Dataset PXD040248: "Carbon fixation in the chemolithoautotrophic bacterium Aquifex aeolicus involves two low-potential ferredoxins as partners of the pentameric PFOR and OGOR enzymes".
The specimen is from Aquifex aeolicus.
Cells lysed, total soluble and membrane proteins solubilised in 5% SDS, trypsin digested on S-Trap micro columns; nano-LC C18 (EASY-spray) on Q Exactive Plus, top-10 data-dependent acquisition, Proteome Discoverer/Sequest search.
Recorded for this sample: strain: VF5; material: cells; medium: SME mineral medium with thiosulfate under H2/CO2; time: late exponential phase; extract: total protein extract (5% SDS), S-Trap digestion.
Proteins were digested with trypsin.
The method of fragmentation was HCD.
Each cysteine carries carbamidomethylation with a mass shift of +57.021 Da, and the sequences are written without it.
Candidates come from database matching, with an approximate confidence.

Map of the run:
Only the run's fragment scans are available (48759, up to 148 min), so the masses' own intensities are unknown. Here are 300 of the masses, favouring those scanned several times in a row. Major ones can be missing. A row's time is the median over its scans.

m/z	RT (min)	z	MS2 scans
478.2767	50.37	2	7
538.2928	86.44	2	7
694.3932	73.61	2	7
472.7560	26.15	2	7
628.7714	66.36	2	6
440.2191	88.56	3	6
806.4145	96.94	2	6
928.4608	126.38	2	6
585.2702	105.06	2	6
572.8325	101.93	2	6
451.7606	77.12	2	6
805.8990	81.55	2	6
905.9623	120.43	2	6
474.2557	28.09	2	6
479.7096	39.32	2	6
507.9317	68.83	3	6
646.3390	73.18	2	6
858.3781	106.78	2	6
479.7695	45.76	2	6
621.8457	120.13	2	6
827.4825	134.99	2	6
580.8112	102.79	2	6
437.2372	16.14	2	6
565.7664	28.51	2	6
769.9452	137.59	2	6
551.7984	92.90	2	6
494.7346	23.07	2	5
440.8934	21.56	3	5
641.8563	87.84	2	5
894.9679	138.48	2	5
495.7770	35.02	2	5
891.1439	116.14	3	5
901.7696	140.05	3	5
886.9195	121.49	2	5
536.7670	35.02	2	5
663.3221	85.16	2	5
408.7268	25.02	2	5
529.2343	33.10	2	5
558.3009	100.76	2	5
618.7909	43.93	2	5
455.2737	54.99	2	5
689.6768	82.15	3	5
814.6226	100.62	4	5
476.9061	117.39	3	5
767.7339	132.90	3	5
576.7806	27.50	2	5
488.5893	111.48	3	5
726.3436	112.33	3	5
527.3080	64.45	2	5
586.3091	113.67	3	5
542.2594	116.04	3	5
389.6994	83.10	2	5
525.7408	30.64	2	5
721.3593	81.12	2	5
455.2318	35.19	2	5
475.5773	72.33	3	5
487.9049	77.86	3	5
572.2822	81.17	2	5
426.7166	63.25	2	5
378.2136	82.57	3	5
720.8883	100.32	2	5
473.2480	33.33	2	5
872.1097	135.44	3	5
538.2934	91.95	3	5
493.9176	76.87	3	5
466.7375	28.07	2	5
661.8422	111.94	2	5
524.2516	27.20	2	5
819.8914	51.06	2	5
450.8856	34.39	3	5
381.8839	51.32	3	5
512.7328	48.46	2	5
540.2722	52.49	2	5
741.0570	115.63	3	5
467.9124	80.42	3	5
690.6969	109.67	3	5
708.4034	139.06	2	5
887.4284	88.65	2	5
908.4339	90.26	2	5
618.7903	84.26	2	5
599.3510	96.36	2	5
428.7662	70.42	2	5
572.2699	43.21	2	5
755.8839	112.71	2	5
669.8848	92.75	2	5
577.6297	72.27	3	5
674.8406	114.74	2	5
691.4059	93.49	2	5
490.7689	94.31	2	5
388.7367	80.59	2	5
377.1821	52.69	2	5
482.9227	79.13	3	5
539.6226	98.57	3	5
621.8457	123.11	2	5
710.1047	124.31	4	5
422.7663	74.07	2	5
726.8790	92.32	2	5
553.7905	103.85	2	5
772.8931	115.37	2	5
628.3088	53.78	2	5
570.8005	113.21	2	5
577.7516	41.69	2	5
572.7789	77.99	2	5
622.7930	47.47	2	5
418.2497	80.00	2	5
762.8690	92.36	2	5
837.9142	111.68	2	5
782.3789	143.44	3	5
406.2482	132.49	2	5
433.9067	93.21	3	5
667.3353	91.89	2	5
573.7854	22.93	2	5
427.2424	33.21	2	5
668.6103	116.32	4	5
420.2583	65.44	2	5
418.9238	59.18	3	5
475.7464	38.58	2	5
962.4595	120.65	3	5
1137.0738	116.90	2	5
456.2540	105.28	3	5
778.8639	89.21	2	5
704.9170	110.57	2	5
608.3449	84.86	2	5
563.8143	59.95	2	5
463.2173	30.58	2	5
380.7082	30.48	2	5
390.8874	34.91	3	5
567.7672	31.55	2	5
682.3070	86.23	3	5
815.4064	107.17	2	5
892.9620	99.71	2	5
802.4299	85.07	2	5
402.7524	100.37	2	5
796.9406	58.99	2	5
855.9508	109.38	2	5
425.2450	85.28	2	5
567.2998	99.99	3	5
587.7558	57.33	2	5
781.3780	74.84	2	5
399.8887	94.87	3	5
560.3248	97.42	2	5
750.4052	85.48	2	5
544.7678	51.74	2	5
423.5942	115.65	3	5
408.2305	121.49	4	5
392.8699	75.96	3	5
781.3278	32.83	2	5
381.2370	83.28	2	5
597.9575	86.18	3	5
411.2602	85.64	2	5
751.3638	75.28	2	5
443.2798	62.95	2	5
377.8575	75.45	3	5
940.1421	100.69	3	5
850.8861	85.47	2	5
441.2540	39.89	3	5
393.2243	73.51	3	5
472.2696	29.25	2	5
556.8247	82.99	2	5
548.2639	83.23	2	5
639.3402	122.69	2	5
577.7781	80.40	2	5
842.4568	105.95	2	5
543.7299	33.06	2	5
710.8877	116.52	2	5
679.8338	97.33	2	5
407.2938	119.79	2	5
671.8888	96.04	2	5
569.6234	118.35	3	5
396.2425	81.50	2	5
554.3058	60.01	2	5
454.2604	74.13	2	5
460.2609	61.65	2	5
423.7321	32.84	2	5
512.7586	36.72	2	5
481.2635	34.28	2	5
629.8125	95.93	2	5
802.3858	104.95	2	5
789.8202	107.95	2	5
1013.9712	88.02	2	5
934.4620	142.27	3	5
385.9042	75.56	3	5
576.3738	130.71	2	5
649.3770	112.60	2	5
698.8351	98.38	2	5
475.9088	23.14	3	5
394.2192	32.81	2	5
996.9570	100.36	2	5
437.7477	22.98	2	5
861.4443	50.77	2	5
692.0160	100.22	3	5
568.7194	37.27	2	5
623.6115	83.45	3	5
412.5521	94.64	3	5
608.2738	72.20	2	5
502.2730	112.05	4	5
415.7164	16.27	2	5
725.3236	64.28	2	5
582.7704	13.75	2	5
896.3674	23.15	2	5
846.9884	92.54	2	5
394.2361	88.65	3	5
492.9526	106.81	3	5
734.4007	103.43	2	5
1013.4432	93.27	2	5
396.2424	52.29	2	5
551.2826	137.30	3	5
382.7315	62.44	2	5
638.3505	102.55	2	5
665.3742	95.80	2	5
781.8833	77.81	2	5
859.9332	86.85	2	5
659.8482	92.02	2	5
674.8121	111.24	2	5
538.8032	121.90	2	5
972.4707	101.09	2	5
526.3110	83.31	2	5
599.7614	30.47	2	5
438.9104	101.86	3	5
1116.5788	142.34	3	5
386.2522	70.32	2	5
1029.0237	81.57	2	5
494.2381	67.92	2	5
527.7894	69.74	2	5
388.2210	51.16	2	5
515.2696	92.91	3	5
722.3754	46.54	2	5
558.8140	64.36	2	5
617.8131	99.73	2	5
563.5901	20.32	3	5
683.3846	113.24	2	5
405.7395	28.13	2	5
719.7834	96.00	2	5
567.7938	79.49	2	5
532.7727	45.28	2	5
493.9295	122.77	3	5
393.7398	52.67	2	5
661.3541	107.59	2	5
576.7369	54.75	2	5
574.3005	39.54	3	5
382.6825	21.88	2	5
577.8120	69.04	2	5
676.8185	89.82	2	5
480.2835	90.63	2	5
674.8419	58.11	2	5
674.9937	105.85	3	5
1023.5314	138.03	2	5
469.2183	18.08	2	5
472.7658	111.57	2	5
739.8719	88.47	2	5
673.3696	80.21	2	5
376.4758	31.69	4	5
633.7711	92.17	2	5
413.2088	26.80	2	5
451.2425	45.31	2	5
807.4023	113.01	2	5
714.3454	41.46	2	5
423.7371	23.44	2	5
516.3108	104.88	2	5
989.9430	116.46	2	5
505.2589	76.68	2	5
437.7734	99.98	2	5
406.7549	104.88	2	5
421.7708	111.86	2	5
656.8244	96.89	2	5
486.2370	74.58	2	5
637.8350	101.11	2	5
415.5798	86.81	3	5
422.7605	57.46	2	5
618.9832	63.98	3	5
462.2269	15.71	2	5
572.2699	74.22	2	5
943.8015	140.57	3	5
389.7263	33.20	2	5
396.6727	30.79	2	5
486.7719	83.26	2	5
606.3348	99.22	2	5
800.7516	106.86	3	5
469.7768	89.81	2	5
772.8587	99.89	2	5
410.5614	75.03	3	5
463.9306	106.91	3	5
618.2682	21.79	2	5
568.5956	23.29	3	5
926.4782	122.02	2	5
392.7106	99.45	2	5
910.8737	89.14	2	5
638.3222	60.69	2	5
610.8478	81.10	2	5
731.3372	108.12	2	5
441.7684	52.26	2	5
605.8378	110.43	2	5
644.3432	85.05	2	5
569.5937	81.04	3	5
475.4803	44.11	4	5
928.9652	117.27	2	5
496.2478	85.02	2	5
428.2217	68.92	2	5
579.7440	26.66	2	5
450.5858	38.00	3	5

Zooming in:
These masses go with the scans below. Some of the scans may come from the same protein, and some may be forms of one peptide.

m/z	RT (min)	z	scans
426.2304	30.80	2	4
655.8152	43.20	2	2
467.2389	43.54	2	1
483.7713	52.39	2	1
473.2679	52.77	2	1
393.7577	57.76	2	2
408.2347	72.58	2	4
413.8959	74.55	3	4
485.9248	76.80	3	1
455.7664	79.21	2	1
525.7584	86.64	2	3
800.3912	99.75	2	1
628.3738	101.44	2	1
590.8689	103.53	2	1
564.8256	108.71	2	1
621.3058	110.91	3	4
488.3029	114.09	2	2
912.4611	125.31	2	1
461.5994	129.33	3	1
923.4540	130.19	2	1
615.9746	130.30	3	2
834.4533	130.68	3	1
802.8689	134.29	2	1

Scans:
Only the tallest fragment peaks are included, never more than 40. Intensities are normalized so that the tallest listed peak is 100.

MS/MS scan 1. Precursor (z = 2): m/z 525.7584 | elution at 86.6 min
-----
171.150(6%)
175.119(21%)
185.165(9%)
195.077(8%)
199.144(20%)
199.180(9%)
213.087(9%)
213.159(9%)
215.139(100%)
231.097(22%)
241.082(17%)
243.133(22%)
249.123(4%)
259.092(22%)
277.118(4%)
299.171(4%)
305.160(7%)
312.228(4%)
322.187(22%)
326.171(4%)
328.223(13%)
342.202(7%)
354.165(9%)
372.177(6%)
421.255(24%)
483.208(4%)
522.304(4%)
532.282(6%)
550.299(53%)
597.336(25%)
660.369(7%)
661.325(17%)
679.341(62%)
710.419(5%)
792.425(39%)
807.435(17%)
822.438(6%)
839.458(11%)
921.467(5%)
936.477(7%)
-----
Potential peptides:
#1 EELEEVFR: 99%
Assignments:
  175.119 y1
  322.187 y2
  421.255 y3
  550.299 y4
  679.341 y5
  792.425 y6
  921.467 y7
  259.092 b2
  372.177 b3
  305.160 y2-NH3
  661.325 y5-H2O
  241.082 b2-H2O
  354.165 b3-H2O
  483.208 b4-H2O
  231.097 a2
  215.139 internal EL-CO
  243.133 internal EL
Likely also present: VLEIPPVER (2+, m/z 526.31): b2 213.159, b3 342.202, y5 597.336, y6 710.419, y7 839.458

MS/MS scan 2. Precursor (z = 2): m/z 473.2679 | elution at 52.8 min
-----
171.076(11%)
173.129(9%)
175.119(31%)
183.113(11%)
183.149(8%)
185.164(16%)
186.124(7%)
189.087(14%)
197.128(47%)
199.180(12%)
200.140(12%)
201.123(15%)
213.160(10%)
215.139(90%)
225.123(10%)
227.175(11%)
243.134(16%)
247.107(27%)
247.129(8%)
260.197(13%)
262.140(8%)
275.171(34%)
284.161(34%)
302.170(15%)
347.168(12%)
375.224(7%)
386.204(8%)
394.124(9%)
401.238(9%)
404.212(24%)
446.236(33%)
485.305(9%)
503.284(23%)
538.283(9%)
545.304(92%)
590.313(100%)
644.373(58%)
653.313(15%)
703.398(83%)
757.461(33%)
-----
Potential peptides:
#1 EILSVEGAK: 99%
Assignments:
  275.171 y3
  404.212 y4
  503.284 y5
  590.313 y6
  703.398 y7
  243.134 b2
  200.140 y2-H2O
  201.123 y2-NH3
  386.204 y4-H2O
  225.123 b2-H2O
  215.139 a2
  199.180 internal IL-CO
  227.175 internal IL

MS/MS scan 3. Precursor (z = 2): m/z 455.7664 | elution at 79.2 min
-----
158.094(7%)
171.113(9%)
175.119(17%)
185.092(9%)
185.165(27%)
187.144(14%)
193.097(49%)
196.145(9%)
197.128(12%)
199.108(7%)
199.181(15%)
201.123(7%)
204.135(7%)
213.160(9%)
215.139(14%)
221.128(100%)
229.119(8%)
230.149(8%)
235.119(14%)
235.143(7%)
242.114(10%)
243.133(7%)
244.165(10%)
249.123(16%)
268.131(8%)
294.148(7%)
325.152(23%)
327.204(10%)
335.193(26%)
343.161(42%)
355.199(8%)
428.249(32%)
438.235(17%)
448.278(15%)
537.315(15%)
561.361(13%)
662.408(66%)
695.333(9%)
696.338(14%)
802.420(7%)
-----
Potential peptides:
#1 TFTLLSTK: 98%
Assignments:
  335.193 y3
  448.278 y4
  561.361 y5
  662.408 y6
  249.123 b2
  230.149 y2-H2O
  221.128 a2

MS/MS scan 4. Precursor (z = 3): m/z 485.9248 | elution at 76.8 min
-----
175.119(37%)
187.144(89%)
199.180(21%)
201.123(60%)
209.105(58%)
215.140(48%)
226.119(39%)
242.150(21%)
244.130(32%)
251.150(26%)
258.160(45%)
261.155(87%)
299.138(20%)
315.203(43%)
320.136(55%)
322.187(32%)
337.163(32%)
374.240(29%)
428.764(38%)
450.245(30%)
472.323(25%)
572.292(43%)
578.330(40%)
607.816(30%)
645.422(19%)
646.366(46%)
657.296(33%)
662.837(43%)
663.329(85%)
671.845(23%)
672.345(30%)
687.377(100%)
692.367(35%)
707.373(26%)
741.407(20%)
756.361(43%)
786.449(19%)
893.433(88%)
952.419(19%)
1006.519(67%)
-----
Potential peptides:
#1 IQAHLGEEGFLNK: 99%
Assignments:
  261.155 y2
  374.240 y3
  578.330 y5
  707.373 y6
  893.433 y8
  1006.519 y9
  572.292 y10(2+)
  607.816 y11(2+)
  671.845 y12(2+)
  242.150 b2
  450.245 b4
  244.130 y2-NH3
  662.837 y12-H2O(2+)
  663.329 y12-NH3(2+)
  322.187 internal AHL
  337.163 internal QAH
  672.345 y12(2+) M+1

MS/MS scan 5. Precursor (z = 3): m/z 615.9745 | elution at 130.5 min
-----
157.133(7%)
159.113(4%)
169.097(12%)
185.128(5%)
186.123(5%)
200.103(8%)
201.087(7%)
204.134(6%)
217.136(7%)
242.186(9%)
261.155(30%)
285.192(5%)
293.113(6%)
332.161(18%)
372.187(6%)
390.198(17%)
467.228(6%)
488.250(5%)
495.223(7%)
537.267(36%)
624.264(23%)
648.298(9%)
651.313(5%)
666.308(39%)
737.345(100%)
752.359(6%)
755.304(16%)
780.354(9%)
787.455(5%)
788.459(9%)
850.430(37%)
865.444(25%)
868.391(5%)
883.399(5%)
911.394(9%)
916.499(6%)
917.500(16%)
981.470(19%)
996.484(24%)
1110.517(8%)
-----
Potential peptides:
#1 IKPAYYEMLAEFEGGK: 99%
Assignments:
  204.134 y2
  261.155 y3
  390.198 y4
  537.267 y5
  666.308 y6
  737.345 y7
  850.430 y8
  981.470 y9
  1110.517 y10
  242.186 b2
  865.444 b7
  996.484 b8
  186.123 y2-H2O
  372.187 y4-H2O
  648.298 y6-H2O
  157.133 internal LA-CO
  169.097 internal PA
  185.128 internal LA
  201.087 internal AE
  293.113 internal YE
  332.161 internal PAY
  495.223 internal PAYY
  624.264 internal PAYYE
  755.304 internal PAYYEM

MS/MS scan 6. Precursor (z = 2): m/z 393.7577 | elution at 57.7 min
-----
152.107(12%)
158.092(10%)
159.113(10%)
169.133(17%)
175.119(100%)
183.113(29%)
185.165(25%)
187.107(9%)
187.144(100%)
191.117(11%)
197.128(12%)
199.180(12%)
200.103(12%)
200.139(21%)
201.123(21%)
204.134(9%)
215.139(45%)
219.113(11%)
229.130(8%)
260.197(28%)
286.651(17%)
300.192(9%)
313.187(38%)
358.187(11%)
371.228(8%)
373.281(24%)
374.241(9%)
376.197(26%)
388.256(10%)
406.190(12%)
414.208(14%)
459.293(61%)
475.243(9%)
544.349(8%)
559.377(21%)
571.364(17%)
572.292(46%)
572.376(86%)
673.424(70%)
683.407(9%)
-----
Potential peptides:
#1 LTIAQIK: 99%
Assignments:
  260.197 y2
  388.256 y3
  459.293 y4
  572.376 y5
  673.424 y6
  215.139 b2
  371.228 y3-NH3
  197.128 b2-H2O
  187.144 a2
  200.103 internal AQ
  313.187 internal IAQ

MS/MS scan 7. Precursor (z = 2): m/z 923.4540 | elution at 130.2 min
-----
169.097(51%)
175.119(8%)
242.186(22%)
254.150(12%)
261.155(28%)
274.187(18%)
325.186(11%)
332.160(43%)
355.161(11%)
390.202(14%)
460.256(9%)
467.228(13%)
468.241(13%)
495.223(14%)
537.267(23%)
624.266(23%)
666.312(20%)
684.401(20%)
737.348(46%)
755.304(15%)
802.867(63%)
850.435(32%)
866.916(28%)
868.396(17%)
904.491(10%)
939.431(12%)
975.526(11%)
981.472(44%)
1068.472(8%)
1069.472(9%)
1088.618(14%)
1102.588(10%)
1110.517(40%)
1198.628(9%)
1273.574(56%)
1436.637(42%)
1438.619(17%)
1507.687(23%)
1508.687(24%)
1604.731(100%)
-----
The same neutral mass as scan 5, at another charge and at about the same time. Shared peaks include scan 5's y3, y4, y5, y6, y7, y8, y9 and y10.
Potential peptides:
#1 IKPAYYEMLAEFEGGK: 99%
Assignments:
  261.155 y3
  390.202 y4
  537.267 y5
  666.312 y6
  737.348 y7
  850.435 y8
  981.472 y9
  1110.517 y10
  1273.574 y11
  1436.637 y12
  1507.687 y13
  1604.731 y14
  802.867 y14(2+)
  866.916 y15(2+)
  242.186 b2
  169.097 internal PA
  332.160 internal PAY
  460.256 internal KPAY
  495.223 internal PAYY
  624.266 internal PAYYE
  755.304 internal PAYYEM
  1508.687 y13 M+1

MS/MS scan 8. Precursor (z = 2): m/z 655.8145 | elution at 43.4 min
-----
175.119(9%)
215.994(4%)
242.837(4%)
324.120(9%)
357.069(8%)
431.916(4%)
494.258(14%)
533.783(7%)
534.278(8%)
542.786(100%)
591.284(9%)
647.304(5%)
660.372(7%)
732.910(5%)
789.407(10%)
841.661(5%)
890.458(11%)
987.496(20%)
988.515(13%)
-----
Potential peptides:
#1 (pyro)-QDPPTEEEVKR: 99%
Assignments:
  175.119 y1
  660.372 y5
  789.407 y6
  890.458 y7
  494.258 y8(2+)
  542.786 y9(2+)
  324.120 b3
  533.783 y9-H2O(2+)
  534.278 y9-NH3(2+)
  647.304 precursor-NH3(2+)

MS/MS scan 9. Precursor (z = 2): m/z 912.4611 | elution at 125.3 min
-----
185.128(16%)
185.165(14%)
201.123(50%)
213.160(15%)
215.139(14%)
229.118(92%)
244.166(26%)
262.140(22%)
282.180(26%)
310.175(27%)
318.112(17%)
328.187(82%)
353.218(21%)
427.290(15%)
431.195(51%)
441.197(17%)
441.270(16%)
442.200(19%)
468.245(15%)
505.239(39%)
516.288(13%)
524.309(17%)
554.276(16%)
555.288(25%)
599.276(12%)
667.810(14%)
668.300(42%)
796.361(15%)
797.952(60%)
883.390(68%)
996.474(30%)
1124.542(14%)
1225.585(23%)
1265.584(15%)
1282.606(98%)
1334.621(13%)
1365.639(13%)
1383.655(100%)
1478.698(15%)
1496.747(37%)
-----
Potential peptides:
#1 EVVLTGTQLSQYGWDK: 99%
Assignments:
  262.140 y2
  505.239 y4
  668.300 y5
  796.361 y6
  883.390 y7
  996.474 y8
  1124.542 y9
  1225.585 y10
  1282.606 y11
  1383.655 y12
  1496.747 y13
  229.118 b2
  328.187 b3
  441.270 b4
  431.195 y3-NH3
  1265.584 y11-NH3
  1365.639 y12-H2O
  310.175 b3-H2O
  524.309 b5-H2O
  201.123 a2
  185.165 internal VL-CO
  213.160 internal VL
  215.139 internal LT

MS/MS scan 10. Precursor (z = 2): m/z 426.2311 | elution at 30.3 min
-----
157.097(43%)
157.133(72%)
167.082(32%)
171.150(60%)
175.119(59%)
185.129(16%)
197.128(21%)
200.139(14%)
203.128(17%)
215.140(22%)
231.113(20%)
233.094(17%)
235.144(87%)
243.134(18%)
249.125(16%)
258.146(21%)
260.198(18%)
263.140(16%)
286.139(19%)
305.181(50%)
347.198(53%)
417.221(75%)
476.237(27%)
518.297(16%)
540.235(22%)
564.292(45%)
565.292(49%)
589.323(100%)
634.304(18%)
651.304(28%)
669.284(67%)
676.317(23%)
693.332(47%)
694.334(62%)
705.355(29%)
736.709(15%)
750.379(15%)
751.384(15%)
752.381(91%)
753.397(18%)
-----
Potential peptides:
#1 VYLEAEK: 98%
Assignments:
  347.198 y3
  476.237 y4
  589.323 y5
  752.381 y6
  263.140 b2
  705.355 b6
  258.146 y2-H2O
  235.144 a2
  417.221 precursor-H2O(2+)

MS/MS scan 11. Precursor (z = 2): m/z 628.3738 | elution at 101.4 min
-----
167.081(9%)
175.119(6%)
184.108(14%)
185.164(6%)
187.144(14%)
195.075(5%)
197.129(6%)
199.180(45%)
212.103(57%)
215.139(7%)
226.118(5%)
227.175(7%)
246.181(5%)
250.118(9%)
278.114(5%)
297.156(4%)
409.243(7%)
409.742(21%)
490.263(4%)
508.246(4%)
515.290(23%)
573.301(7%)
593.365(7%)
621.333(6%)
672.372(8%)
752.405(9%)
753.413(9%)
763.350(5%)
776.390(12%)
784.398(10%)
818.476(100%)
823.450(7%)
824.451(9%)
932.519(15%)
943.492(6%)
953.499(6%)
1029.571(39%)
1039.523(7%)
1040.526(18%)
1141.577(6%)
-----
Potential peptides:
#1 LIPNPQALYVK: 99%
Assignments:
  246.181 y2
  409.243 y3
  593.365 y5
  818.476 y7
  409.742 y7(2+)
  932.519 y8
  1029.571 y9
  515.290 y9(2+)
  227.175 b2
  199.180 a2
  184.108 internal PN-CO
  212.103 internal PN
  226.118 internal PQ
  297.156 internal PQA
  573.301 internal PQALY
  621.333 internal PNPQAL
  672.372 internal PQALYV

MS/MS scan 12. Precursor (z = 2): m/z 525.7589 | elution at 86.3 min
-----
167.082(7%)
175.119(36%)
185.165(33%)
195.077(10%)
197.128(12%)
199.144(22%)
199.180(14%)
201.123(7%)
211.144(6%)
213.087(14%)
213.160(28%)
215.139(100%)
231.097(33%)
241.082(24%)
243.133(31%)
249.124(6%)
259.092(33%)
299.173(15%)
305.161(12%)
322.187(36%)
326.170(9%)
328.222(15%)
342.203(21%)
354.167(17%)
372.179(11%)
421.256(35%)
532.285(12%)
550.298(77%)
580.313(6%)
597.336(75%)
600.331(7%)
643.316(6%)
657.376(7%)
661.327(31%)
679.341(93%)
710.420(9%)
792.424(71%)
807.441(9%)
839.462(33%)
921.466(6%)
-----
Same precursor as scan 1 and at about the same time. Shared peaks include that scan's b3, y1, y2, y3, y4, y5, y6 and y7.
Potential peptides:
#1 EELEEVFR: 99%
Assignments:
  175.119 y1
  322.187 y2
  421.256 y3
  550.298 y4
  679.341 y5
  792.424 y6
  921.466 y7
  259.092 b2
  372.179 b3
  305.161 y2-NH3
  532.285 y4-H2O
  661.327 y5-H2O
  241.082 b2-H2O
  354.167 b3-H2O
  231.097 a2
  215.139 internal EL-CO
  243.133 internal EL

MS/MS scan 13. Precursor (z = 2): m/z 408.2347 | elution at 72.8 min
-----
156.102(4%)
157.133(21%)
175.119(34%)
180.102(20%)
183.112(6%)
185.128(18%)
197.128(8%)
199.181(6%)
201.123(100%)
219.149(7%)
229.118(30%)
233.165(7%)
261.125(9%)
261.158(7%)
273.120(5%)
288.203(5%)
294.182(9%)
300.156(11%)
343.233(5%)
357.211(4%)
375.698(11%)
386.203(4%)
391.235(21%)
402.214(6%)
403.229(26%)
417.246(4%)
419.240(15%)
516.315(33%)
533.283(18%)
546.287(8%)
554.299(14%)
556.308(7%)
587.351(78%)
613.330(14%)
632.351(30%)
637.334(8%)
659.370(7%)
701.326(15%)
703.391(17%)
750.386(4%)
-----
Potential peptides:
#1 DLAIIDR: 98%
Assignments:
  175.119 y1
  403.229 y3
  516.315 y4
  587.351 y5
  294.182 y5(2+)
  229.118 b2
  300.156 b3
  273.120 y2-NH3
  386.203 y3-NH3
  201.123 a2
  157.133 internal LA-CO
  185.128 internal LA

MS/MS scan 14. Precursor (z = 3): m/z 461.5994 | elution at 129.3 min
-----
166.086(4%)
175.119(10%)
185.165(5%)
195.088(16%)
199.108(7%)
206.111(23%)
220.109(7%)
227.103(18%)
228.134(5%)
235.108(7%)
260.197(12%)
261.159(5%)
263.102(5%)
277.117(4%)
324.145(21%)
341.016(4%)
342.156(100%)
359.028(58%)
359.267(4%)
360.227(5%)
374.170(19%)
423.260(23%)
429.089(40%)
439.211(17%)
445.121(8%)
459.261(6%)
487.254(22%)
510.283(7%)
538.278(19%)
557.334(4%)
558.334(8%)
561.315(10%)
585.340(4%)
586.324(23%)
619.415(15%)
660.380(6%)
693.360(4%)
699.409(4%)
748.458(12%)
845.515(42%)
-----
Potential peptides:
#1 HGFPVPEFLVIK: 99%
Assignments:
  260.197 y2
  359.267 y3
  619.415 y5
  748.458 y6
  845.515 y7
  423.260 y7(2+)
  195.088 b2
  342.156 b3
  439.211 b4
  220.109 b4(2+)
  538.278 b5
  324.145 b3-H2O
  510.283 a5
  199.108 internal PE-CO
  227.103 internal PE
  261.159 internal FL
  277.117 internal EF
  360.227 internal FLV
  374.170 internal PEF
  487.254 internal PEFL
  586.324 internal PEFLV
  699.409 internal PEFLVI

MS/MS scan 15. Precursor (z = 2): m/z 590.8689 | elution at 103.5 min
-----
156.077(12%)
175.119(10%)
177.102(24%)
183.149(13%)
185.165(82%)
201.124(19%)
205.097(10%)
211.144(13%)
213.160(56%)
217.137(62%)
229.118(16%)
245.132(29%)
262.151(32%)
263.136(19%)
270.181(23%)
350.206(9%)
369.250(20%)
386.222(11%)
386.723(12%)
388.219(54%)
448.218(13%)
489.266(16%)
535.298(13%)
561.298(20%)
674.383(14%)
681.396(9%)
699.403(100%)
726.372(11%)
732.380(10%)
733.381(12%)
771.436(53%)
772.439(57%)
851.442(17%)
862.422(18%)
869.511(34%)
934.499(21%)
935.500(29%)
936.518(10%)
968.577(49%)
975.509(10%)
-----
Potential peptides:
#1 VIVGLPLTPSGK: 99%
Assignments:
  388.219 y4
  489.266 y5
  699.403 y7
  350.206 y7(2+)
  869.511 y9
  968.577 y10
  213.160 b2
  369.250 b4
  681.396 y7-H2O
  185.165 a2
  183.149 internal LP-CO
  211.144 internal LP
  270.181 internal IVG

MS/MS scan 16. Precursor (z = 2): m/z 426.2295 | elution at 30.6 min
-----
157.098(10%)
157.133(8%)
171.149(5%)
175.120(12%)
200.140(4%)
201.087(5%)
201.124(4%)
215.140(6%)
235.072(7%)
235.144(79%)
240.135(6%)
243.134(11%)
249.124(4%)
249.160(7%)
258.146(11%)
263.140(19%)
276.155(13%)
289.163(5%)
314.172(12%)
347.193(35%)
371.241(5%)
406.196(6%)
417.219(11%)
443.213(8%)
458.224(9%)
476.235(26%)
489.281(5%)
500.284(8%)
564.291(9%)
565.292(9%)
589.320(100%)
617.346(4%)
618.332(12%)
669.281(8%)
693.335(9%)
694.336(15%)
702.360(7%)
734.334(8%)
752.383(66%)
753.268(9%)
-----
The same precursor as scan 10 and at about the same time. Recurring here: that scan's b2, y3, y4, y5 and y6.
Potential peptides:
#1 VYLEAEK: 99%
Assignments:
  276.155 y2
  347.193 y3
  476.235 y4
  589.320 y5
  752.383 y6
  263.140 b2
  258.146 y2-H2O
  458.224 y4-H2O
  235.144 a2
  201.087 internal EA
  215.140 internal LE-CO
  243.134 internal LE
  314.172 internal LEA
  406.196 internal YLE
  443.213 internal LEAE

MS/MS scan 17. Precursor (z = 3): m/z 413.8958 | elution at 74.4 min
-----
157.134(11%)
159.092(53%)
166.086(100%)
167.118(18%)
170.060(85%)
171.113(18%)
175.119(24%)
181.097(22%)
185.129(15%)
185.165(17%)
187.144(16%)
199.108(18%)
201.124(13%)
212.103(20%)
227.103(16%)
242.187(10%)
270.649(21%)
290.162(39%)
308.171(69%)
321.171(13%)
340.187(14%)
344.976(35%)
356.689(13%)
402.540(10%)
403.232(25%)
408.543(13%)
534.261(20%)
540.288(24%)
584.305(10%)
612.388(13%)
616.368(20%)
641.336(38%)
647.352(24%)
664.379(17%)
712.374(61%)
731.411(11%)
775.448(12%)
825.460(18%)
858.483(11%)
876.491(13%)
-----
Potential peptides:
#1 GIHPELKPTTF: 98%
Assignments:
  166.086 y1
  171.113 b2
  308.171 b3
  647.352 b6
  775.448 b7
  290.162 b3-H2O
  340.187 internal PEL

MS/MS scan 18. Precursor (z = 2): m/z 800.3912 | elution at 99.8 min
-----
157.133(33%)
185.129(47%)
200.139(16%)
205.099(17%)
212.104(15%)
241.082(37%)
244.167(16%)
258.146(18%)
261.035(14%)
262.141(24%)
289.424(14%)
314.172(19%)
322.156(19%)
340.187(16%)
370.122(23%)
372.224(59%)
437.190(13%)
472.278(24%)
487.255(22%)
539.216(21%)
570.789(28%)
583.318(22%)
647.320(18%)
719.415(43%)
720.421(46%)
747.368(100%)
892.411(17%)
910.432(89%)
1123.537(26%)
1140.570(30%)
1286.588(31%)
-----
Potential peptides:
#1 ALEYNVYPYDPQK: 99%
Assignments:
  372.224 y3
  487.255 y4
  747.368 y6
  910.432 y7
  1123.537 y9
  185.129 b2
  314.172 b3
  258.146 y2-NH3
  157.133 a2
  539.216 internal YPYD

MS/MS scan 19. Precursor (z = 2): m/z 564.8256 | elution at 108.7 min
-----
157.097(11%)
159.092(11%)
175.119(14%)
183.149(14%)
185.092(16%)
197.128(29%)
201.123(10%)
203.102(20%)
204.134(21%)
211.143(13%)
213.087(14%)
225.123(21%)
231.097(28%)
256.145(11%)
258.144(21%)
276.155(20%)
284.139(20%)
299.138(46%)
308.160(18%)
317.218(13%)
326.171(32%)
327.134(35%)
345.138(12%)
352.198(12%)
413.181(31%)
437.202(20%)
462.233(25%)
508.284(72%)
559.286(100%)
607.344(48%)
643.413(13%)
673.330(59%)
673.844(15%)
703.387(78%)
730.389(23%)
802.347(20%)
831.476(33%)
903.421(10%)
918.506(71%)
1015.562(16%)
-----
Potential peptides:
#1 LPSGMVNILGK: 99%
Assignments:
  204.134 y2
  317.218 y3
  643.413 y6
  831.476 y8
  918.506 y9
  1015.562 y10
  508.284 y10(2+)
  211.143 b2
  183.149 a2

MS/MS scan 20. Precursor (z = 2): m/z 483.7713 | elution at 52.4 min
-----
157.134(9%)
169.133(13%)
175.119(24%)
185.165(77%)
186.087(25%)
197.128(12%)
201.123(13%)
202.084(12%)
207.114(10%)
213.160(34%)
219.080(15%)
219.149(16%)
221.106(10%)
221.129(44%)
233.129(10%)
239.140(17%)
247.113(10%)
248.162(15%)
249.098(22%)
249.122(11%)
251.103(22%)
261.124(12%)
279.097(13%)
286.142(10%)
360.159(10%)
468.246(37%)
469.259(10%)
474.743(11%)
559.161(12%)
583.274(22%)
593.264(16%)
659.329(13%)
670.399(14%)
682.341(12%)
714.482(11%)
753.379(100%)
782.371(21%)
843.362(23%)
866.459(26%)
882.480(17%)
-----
Potential peptides:
#1 VLAVDYGTK via the M+1 peak: 99%
Assignments:
  248.162 y2
  468.246 y4
  583.274 y5
  682.341 y6
  753.379 y7
  866.459 y8
  213.160 b2
  185.165 a2
  251.103 internal DY-CO
  279.097 internal DY
  286.142 internal AVD

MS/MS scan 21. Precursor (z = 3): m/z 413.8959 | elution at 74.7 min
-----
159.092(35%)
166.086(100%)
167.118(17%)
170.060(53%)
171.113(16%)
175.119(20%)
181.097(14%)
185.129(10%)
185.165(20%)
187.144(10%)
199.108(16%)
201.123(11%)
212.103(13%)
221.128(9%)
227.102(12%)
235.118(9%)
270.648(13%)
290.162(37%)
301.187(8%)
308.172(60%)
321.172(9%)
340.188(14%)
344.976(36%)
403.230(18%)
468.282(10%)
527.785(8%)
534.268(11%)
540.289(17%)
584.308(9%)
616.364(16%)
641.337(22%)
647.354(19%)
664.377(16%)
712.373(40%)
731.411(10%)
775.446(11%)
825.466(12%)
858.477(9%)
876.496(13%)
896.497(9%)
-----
The same precursor as scan 17 and at about the same time. Shared peaks include that scan's b2, b3, b6, b7 and y1.
Potential peptides:
#1 GIHPELKPTTF: 98%
Assignments:
  166.086 y1
  171.113 b2
  308.172 b3
  534.268 b5
  647.354 b6
  775.446 b7
  290.162 b3-H2O
  340.188 internal PEL
  468.282 internal PELK

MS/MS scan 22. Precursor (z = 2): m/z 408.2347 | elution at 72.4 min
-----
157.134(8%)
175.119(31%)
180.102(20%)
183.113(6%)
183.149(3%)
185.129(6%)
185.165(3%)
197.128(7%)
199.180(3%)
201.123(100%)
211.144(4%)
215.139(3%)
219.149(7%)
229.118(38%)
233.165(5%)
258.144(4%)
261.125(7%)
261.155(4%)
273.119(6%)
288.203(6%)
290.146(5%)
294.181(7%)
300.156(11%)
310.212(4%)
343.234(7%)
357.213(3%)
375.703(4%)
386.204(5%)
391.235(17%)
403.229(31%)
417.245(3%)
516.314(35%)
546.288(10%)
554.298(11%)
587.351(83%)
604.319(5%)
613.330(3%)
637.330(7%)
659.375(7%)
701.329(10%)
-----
Same precursor as scan 13 and at about the same time. Shared peaks include that scan's b2, b3, y1, y3, y4, y5 and y5(2+).
Potential peptides:
#1 DLAIIDR: 99%
Assignments:
  175.119 y1
  290.146 y2
  403.229 y3
  516.314 y4
  587.351 y5
  294.181 y5(2+)
  229.118 b2
  300.156 b3
  273.119 y2-NH3
  386.204 y3-NH3
  201.123 a2
  157.134 internal LA-CO
  185.129 internal LA

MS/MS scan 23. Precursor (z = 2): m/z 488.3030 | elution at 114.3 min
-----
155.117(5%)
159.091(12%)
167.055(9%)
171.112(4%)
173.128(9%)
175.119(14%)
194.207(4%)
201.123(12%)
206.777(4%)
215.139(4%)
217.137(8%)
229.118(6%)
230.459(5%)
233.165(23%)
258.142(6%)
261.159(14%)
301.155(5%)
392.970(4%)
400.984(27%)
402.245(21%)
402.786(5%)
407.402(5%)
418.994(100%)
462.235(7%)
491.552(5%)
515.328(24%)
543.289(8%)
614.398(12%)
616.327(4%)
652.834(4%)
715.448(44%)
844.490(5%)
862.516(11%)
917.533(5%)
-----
Potential peptides:
#1 IFTVIGLGR: 99%
Assignments:
  175.119 y1
  402.245 y4
  515.328 y5
  614.398 y6
  715.448 y7
  862.516 y8
  261.159 b2
  844.490 y8-H2O
  233.165 a2

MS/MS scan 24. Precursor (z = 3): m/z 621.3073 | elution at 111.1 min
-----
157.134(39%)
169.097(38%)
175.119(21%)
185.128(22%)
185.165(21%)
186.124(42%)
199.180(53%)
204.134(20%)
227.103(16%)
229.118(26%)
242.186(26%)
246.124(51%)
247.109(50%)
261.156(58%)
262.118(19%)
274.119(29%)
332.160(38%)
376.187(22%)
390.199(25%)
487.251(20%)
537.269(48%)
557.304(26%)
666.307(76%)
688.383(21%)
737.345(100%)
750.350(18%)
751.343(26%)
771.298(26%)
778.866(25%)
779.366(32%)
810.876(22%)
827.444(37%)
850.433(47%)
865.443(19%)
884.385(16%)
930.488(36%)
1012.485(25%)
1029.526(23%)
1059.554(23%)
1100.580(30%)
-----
Relative to scan 5, this peptide measures about 16.00 Da heavier. The peaks in common include scan 5's b7, y2, y3, y4, y5, y6, y7 and y8. Moved by the same mass: that scan's b8 to 1012.485.
Potential peptides:
#1 IKPAYYEM(ox)LAEFEGGK: 99%
Assignments:
  204.134 y2
  261.156 y3
  390.199 y4
  537.269 y5
  666.307 y6
  737.345 y7
  850.433 y8
  810.876 y14(2+)
  242.186 b2
  865.443 b7
  1012.485 b8
  186.124 y2-H2O
  778.866 y14-CH4SO(2+)
  332.160 internal PAY
  771.298 internal PAYYEM(ox)
  779.366 y14-CH4SO(2+) M+1

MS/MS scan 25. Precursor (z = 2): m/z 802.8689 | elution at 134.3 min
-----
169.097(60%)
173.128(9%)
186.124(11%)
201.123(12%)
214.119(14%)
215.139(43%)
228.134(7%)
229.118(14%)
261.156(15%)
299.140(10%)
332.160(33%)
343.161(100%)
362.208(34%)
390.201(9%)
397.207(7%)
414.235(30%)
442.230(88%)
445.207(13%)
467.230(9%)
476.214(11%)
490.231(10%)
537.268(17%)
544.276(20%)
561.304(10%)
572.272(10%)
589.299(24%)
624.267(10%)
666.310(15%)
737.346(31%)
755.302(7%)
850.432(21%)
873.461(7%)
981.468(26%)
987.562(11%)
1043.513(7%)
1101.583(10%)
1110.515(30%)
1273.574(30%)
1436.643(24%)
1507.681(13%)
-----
Against scan 7, the neutral mass is about 241.17 Da lighter. Shared peaks include that scan's y6, y7, y8, y9, y10, y11, y12 and y13.
Potential peptides:
#1 PAYYEMLAEFEGGK: 99%
Assignments:
  261.156 y3
  390.201 y4
  537.268 y5
  666.310 y6
  737.346 y7
  850.432 y8
  981.468 y9
  1110.515 y10
  1273.574 y11
  1436.643 y12
  1507.681 y13
  169.097 b2
  332.160 b3
  624.267 b5
  755.302 b6
  186.124 y2-H2O

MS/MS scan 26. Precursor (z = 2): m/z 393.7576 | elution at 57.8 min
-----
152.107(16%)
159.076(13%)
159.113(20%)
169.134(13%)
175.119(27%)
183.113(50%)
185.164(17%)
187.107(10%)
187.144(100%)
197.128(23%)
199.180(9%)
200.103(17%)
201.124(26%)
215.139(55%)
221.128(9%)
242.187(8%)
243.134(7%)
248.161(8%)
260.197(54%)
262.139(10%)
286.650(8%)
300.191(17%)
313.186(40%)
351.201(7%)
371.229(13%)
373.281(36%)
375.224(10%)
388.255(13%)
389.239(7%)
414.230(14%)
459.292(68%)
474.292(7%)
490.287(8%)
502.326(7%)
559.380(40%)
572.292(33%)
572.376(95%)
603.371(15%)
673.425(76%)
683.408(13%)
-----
The same precursor as scan 6 and at about the same time. Shared peaks include scan 6's b2, y2, y3, y4, y5 and y6.
Potential peptides:
#1 LTIAQIK: 99%
Assignments:
  260.197 y2
  388.255 y3
  459.292 y4
  572.376 y5
  673.425 y6
  215.139 b2
  242.187 y2-H2O
  371.229 y3-NH3
  197.128 b2-H2O
  187.144 a2
  200.103 internal AQ
  313.186 internal IAQ

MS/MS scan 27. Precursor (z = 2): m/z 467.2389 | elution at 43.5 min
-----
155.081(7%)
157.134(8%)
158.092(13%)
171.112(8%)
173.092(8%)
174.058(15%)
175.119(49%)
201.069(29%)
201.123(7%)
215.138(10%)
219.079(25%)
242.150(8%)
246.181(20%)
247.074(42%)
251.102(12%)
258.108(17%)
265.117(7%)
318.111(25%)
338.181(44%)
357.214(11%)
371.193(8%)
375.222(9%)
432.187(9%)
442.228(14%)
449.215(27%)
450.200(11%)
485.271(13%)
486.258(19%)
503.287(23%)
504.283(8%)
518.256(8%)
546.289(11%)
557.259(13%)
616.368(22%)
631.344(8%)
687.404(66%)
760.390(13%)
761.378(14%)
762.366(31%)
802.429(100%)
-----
Potential peptides:
#1 MDAIQEVK: 99%
Assignments:
  246.181 y2
  375.222 y3
  503.287 y4
  616.368 y5
  687.404 y6
  802.429 y7
  247.074 b2
  318.111 b3
  357.214 y3-H2O
  485.271 y4-H2O
  486.258 y4-NH3
  219.079 a2
  242.150 internal IQ
  258.108 internal QE
  371.193 internal IQE
  442.228 internal AIQE

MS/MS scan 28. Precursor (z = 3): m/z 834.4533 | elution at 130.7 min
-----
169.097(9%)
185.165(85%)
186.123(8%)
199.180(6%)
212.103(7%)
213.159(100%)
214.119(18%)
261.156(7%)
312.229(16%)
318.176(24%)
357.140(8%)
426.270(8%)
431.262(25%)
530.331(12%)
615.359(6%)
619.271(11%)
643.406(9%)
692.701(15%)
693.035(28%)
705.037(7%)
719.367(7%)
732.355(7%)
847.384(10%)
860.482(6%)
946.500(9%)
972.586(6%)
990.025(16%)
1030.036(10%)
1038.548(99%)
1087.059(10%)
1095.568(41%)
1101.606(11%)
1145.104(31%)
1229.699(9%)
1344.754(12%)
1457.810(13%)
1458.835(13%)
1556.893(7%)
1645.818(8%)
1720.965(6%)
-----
Potential peptides:
#1 IVVNPSGDYVLDKEDTLLVLGNK: 99%
Assignments:
  261.156 y2
  318.176 y3
  431.262 y4
  530.331 y5
  643.406 y6
  972.586 y9
  1101.606 y10
  1229.699 y11
  615.359 y11(2+)
  1344.754 y12
  1457.810 y13
  1556.893 y14
  860.482 y15(2+)
  946.500 y17(2+)
  990.025 y18(2+)
  1038.548 y19(2+)
  1095.568 y20(2+)
  1145.104 y21(2+)
  213.159 b2
  312.229 b3
  426.270 b4
  1030.036 y19-NH3(2+)
  1087.059 y20-NH3(2+)
  185.165 a2
  186.123 internal VN-CO
  212.103 internal NP
  214.119 internal VN
  357.140 internal PSGD
  619.271 internal PSGDYV

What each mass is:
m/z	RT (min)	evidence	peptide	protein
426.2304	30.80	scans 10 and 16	VYLEAEK	ogg
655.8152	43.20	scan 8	(pyro)-QDPPTEEEVKR	ppx
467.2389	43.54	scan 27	MDAIQEVK	ogg
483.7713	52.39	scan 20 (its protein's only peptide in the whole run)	VLAVDYGTK via the M+1 peak	aq_1498 (rests on one peptide)
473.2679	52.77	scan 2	EILSVEGAK	purK
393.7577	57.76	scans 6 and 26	LTIAQIK	ppx
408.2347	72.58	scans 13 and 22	DLAIIDR	ogg
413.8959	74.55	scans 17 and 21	GIHPELKPTTF	rpmE
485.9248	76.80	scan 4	IQAHLGEEGFLNK	ogg
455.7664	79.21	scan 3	TFTLLSTK	rpmE
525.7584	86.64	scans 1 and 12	EELEEVFR	ogg
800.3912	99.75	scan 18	ALEYNVYPYDPQK	ppx
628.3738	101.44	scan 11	LIPNPQALYVK	purK
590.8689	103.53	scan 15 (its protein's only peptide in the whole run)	VIVGLPLTPSGK	aq_1498 (rests on one peptide)
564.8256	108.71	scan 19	LPSGMVNILGK	purK
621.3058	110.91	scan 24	IKPAYYEM(ox)LAEFEGGK	rpmE
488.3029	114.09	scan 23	IFTVIGLGR	TrkA family potassium uptake protein (O67473)
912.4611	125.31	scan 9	EVVLTGTQLSQYGWDK	mtaB
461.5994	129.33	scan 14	HGFPVPEFLVIK	purK
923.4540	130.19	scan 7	IKPAYYEMLAEFEGGK	rpmE
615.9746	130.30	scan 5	IKPAYYEMLAEFEGGK	rpmE
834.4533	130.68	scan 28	IVVNPSGDYVLDKEDTLLVLGNK	TrkA family potassium uptake protein (O67473)
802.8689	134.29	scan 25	PAYYEMLAEFEGGK	rpmE

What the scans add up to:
- Scans 1, 4, 10, 12, 13, 16, 22 and 27: 5 peptides of 8-oxoguanine DNA glycosylase/AP lyase (ogg, O66612). These scans cover residues 1-8, 71-83, 86-93, 162-168 and 190-196 of its 226 residues.
- Scans 2, 11, 14 and 19: 4 peptides of N5-carboxyaminoimidazole ribonucleotide synthase (purK, O66608). These scans cover residues 80-90, 103-114, 290-300 and 309-317 of its 365 residues.
- Scans 3, 5, 7, 17, 21, 24 and 25: 4 peptides of Large ribosomal subunit protein bL31 (rpmE, P58413). These scans cover residues 4-14, 21-28 and 50-65 of its 68 residues.
- Scans 6, 8, 18 and 26: 3 peptides of Exopolyphosphatase (ppx, O67040). These scans cover residues 23-29, 177-187 and 218-230 of its 312 residues.
- Scans 15 and 20: 2 peptides of Putative pre-16S rRNA nuclease (aq_1498, O67469). These scans cover residues 3-11 and 52-63 of its 131 residues.
- Scans 23 and 28: 2 peptides of TrkA family potassium uptake protein (aq_1503, O67473). These scans cover residues 4-12 and 186-208 of its 218 residues.